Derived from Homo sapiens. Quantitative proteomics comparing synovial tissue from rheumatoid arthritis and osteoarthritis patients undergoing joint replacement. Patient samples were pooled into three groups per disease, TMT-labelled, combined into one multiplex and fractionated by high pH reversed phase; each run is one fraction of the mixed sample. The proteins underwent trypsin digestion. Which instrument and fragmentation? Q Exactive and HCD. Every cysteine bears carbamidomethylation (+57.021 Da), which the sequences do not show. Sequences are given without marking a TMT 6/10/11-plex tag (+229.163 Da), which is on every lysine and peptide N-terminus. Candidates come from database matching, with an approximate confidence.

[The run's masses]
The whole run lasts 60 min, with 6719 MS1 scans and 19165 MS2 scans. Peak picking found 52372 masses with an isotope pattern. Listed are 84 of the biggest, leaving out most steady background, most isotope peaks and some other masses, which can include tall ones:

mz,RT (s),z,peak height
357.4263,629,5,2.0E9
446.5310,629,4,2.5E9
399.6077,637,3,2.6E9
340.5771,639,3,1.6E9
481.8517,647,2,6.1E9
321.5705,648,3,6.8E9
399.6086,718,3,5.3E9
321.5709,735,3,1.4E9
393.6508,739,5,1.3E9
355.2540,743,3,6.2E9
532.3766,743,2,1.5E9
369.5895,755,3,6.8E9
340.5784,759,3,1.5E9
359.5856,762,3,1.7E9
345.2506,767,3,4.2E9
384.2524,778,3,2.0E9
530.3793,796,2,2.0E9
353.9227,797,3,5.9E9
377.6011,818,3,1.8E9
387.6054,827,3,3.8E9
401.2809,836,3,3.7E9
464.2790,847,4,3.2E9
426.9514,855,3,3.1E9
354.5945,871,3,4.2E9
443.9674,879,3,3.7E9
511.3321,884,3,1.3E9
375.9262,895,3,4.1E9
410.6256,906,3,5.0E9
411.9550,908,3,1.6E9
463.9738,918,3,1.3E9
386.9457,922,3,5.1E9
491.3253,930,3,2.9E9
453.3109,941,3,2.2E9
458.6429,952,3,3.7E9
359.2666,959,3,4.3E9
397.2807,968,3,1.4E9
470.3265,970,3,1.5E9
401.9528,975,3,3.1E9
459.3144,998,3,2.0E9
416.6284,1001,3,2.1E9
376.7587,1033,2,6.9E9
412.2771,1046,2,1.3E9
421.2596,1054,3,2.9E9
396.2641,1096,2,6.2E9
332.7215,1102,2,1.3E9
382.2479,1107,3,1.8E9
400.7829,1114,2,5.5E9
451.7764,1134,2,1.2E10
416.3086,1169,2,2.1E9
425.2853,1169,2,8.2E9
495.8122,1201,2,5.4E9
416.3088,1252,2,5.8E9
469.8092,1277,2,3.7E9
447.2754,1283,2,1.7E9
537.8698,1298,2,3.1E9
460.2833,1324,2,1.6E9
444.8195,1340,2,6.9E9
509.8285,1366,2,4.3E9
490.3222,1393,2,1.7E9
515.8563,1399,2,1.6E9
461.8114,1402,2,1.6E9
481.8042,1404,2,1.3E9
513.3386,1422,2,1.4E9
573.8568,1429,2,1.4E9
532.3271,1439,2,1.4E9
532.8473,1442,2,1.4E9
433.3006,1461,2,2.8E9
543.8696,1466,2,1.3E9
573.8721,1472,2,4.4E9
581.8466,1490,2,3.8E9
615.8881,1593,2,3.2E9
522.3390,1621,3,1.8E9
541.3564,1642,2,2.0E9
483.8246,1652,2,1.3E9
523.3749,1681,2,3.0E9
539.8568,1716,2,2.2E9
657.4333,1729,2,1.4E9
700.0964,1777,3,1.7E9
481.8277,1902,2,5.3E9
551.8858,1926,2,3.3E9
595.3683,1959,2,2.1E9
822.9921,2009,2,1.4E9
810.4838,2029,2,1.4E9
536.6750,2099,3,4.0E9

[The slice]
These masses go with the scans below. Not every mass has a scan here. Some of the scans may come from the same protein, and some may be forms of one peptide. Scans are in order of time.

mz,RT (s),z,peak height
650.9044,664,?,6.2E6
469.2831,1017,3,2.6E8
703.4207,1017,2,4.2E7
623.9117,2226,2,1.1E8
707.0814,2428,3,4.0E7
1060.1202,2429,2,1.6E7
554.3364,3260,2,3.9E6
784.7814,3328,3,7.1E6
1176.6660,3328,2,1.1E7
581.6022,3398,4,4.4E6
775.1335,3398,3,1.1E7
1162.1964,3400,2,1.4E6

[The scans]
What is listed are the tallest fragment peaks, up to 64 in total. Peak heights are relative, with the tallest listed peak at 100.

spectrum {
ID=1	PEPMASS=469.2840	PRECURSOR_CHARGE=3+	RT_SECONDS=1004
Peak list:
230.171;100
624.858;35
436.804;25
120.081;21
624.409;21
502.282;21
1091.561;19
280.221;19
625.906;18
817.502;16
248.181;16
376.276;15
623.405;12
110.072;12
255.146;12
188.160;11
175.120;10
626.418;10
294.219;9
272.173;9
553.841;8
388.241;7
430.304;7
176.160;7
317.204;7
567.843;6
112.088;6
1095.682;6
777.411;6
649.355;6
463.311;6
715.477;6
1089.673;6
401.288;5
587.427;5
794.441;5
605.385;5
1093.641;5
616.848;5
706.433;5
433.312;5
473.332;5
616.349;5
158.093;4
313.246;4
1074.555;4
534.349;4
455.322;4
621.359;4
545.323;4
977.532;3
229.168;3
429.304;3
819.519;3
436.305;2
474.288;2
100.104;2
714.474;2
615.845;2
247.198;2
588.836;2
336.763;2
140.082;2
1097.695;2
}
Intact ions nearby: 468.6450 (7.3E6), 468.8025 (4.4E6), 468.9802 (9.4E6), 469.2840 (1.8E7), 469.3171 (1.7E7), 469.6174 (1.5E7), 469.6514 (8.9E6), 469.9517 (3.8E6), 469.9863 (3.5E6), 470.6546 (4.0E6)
Best candidate: SANFQKPR
Estimated confidence: 99%
Protein: Myosin-7 (MYH7, P12883)
Peak labels: 112.088 [immonium R-NH3], 120.081 [immonium F], 158.093 [y1-NH3], 175.120 [y1], 230.171 [intact tag], 255.146 [y2-NH3], 272.173 [y2], 317.204 [b1], 388.241 [b2], 474.288 [a3], 502.282 [b3], 545.323 [y7^2], 567.843 [b6^2], 621.359 [a4], 649.355 [b4], 777.411 [b5]

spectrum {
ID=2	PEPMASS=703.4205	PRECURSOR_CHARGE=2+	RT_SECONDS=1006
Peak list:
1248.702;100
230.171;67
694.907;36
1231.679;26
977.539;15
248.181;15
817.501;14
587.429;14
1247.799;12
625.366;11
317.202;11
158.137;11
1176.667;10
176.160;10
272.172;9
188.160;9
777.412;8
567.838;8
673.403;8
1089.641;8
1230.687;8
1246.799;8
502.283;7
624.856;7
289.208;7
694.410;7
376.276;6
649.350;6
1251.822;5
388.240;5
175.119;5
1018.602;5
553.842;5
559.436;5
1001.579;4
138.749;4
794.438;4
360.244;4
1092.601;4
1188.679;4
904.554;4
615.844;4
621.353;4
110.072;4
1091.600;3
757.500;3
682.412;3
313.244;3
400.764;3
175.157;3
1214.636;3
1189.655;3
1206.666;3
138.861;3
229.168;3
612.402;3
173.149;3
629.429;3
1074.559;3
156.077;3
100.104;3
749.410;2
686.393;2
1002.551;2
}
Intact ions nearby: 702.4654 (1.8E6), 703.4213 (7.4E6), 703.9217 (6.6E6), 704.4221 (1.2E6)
Same neutral mass as scan 1, in a different charge state and at about the same time. Recurring here: that scan's b1, b2, b3, b4, b5, b6^2, y1 and y2.
Best candidate: SANFQKPR
Estimated confidence: 99%
Protein: Myosin-7 (MYH7, P12883)
Peak labels: 175.119 [y1], 230.171 [intact tag], 272.172 [y2], 289.208 [a1], 317.202 [b1], 360.244 [a2], 388.240 [b2], 502.283 [b3], 567.838 [b6^2], 612.402 [y3-NH3], 621.353 [a4], 629.429 [y3], 649.350 [b4], 694.410 [p-H2O^2], 694.907 [p-NH3^2], 777.412 [b5], 904.554 [y5], 1001.579 [y6-NH3], 1018.602 [y6], 1089.641 [y7]

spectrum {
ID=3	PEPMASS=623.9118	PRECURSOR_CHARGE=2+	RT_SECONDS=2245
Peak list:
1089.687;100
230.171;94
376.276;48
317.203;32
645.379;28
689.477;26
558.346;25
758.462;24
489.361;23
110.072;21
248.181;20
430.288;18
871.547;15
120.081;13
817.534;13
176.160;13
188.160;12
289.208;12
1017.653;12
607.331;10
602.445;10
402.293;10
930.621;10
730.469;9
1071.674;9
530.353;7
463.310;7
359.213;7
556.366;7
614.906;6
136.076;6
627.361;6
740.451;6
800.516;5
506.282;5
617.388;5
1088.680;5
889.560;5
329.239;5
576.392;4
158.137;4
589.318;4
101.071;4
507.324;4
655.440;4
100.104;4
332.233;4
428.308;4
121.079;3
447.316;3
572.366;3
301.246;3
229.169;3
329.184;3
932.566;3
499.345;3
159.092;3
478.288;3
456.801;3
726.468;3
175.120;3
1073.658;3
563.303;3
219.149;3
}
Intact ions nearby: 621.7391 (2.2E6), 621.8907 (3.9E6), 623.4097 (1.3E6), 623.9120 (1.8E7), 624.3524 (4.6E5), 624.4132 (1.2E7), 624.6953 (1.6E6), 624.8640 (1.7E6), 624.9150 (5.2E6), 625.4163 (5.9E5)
Best candidate: SLQSLLK
Estimated confidence: 95%
Protein: Myosin-7 (MYH7, P12883) (or a close relative)
Peak labels: 101.071 [immonium Q], 230.171 [intact tag], 289.208 [a1], 317.203 [b1], 329.184 [LQS internal], 376.276 [y1], 402.293 [a2], 430.288 [b2], 489.361 [y2], 530.353 [a3], 558.346 [b3], 602.445 [y3], 614.906 [p-H2O^2], 617.388 [a4], 627.361 [b4-H2O], 645.379 [b4], 689.477 [y4], 730.469 [a5], 740.451 [b5-H2O], 758.462 [b5], 800.516 [y5-NH3], 817.534 [y5], 871.547 [b6], 930.621 [y6]

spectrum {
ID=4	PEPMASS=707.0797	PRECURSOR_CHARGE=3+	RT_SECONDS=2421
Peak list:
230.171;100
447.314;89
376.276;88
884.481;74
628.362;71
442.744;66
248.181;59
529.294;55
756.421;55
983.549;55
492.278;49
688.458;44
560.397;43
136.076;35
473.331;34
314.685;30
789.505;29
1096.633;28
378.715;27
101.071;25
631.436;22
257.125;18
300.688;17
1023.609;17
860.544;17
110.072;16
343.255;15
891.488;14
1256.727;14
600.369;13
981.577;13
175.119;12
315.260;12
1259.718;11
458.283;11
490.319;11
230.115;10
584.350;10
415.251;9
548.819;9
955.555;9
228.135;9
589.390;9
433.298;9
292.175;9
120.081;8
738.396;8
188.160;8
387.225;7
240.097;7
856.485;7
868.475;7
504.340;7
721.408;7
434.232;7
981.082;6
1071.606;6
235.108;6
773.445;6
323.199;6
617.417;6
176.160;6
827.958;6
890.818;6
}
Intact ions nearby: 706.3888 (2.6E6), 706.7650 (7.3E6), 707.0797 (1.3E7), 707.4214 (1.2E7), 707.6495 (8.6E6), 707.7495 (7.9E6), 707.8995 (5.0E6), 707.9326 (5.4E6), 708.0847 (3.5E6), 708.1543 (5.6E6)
Best candidate: GQNVQQVIYATGALAK
Estimated confidence: 99%
Protein: Myosin-7 (MYH7, P12883)
Peak labels: 101.071 [immonium Q], 136.076 [immonium Y], 228.135 [VQ internal], 230.115 [ATG internal], 230.171 [intact tag], 235.108 [YA internal], 257.125 [QQ internal], 376.276 [y1], 415.251 [b2], 447.314 [y2], 529.294 [b3], 560.397 [y3], 600.369 [a4], 628.362 [b4], 631.436 [y4], 688.458 [y5], 756.421 [b5], 789.505 [y6], 856.485 [a6], 860.544 [y7], 884.481 [b6], 955.555 [a7], 983.549 [b7], 1023.609 [y8], 1096.633 [b8]

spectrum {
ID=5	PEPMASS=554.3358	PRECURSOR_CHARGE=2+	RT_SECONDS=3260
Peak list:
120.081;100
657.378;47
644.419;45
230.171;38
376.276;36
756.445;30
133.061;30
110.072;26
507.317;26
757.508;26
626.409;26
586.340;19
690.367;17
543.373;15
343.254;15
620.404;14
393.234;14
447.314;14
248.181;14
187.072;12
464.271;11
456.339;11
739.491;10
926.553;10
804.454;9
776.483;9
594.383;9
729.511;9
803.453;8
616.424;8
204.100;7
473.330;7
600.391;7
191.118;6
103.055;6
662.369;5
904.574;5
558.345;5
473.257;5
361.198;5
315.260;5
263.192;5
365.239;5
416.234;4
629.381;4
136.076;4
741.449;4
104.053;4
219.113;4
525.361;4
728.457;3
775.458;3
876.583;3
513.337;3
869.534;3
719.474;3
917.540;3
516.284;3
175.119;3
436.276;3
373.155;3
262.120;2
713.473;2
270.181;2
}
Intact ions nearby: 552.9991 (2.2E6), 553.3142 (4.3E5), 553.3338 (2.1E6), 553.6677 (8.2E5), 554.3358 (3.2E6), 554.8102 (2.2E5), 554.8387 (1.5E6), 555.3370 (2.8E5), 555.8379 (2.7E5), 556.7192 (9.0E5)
Best candidate: LLSTLFAN
Estimated confidence: 99%
Protein: Myosin-7 (MYH7, P12883)
Peak labels: 120.081 [immonium F], 133.061 [y1], 187.072 [y2-NH3], 204.100 [y2], 230.171 [intact tag], 315.260 [a1], 343.254 [b1], 456.339 [b2], 525.361 [b3-H2O], 543.373 [b3], 616.424 [a4], 626.409 [b4-H2O], 644.419 [b4], 729.511 [a5], 739.491 [b5-H2O], 757.508 [b5], 876.583 [a6], 904.574 [b6]

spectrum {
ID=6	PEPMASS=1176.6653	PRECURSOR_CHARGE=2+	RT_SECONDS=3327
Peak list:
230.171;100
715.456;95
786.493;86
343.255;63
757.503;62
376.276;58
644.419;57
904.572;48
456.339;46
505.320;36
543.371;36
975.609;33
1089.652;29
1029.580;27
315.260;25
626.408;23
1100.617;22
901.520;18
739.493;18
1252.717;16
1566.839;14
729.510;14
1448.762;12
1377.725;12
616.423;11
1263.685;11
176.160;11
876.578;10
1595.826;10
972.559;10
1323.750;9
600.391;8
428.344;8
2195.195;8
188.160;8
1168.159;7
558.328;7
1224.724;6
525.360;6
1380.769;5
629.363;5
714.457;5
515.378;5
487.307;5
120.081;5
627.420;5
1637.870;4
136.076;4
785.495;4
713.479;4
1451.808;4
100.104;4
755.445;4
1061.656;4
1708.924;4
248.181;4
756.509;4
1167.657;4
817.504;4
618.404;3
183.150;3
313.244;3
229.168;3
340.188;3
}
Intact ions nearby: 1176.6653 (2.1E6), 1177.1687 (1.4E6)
Compared with scan 5, this peptide measures about 1244.66 Da heavier. Recurring here: that scan's b1, b2, b3, b4, b5 and b6. Shifted by that mass: that scan's y1 to 1377.725 (y11 here), y2 to 1448.762 (y12 here).
Best candidate: LLSTLFANYAGADAPIEK
Estimated confidence: 99%
Protein: Myosin-7 (MYH7, P12883)
Peak labels: 120.081 [immonium F], 136.076 [immonium Y], 230.171 [intact tag], 315.260 [a1], 340.188 [PIE internal], 343.255 [b1], 376.276 [y1], 428.344 [a2], 456.339 [b2], 487.307 [y2-H2O], 505.320 [y2], 515.378 [a3], 525.360 [b3-H2O], 543.371 [b3], 600.391 [y3-H2O], 616.423 [a4], 618.404 [y3], 626.408 [b4-H2O], 644.419 [b4], 715.456 [y4], 729.510 [a5], 739.493 [b5-H2O], 757.503 [b5], 786.493 [y5], 876.578 [a6], 901.520 [y6], 904.572 [b6], 972.559 [y7], 975.609 [b7], 1029.580 [y8], 1061.656 [a8], 1089.652 [b8], 1100.617 [y9], 1167.657 [p-H2O^2], 1168.159 [p-NH3^2], 1224.724 [a9], 1252.717 [b9], 1263.685 [y10], 1323.750 [b10], 1377.725 [y11], 1380.769 [b11], 1448.762 [y12], 1451.808 [b12], 1566.839 [b13], 1595.826 [y13], 1637.870 [b14], 1708.924 [y14]

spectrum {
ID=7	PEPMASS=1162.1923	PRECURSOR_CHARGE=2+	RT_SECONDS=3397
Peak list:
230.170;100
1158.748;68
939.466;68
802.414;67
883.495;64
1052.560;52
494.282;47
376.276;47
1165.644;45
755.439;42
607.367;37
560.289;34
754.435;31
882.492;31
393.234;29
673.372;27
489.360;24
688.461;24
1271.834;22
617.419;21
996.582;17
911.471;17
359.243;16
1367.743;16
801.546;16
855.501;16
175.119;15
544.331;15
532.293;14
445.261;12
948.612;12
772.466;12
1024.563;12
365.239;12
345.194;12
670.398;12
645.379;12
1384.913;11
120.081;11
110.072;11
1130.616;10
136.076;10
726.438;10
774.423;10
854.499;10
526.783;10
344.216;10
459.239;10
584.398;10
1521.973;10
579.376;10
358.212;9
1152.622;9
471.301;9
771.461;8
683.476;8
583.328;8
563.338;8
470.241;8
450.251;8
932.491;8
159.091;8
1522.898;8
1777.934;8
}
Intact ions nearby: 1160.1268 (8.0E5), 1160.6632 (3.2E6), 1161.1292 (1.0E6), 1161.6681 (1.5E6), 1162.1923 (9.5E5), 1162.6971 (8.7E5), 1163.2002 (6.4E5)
Best candidate: DNTIEHLLPLFLAQLK
Estimated confidence: 99%
Protein: Serine/threonine-protein phosphatase 2A 65 kDa regulatory subunit A alpha isoform (PPP2R1A, P30153)
Peak labels: 110.072 [immonium H], 120.081 [immonium F], 230.170 [intact tag], 345.194 [b1], 358.212 [PLF internal], 376.276 [y1], 459.239 [b2], 489.360 [y2], 532.293 [a3], 560.289 [b3], 583.328 [b8^2], 617.419 [y3], 645.379 [a4], 673.372 [b4], 688.461 [y4], 774.423 [a5], 801.546 [y5], 802.414 [b5], 939.466 [b6], 948.612 [y6], 1024.563 [a7], 1052.560 [b7], 1158.748 [y8], 1165.644 [b8], 1271.834 [y9], 1384.913 [y10], 1521.973 [y11]

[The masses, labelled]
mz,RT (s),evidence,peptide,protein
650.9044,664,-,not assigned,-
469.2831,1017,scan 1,SANFQKPR,MYH7
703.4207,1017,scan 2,SANFQKPR,MYH7
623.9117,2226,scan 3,SLQSLLK,MYH7 (or a close relative)
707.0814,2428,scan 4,GQNVQQVIYATGALAK,MYH7
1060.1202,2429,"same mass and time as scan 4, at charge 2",GQNVQQVIYATGALAK,MYH7
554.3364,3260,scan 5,LLSTLFAN,MYH7
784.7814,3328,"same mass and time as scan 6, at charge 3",LLSTLFANYAGADAPIEK,MYH7
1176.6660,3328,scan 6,LLSTLFANYAGADAPIEK,MYH7
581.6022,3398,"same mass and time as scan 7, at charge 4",DNTIEHLLPLFLAQLK,PPP2R1A
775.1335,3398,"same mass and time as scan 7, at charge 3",DNTIEHLLPLFLAQLK,PPP2R1A
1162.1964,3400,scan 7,DNTIEHLLPLFLAQLK,PPP2R1A

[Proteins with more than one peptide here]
- Scans 1, 2, 3, 4, 5 and 6: 5 peptides of Myosin-7 (MYH7, P12883). These scans cover residues 414-429, 560-567, 616-633 and 1645-1651 of its 1935 residues. 1 of the peptides could also come from a close relative.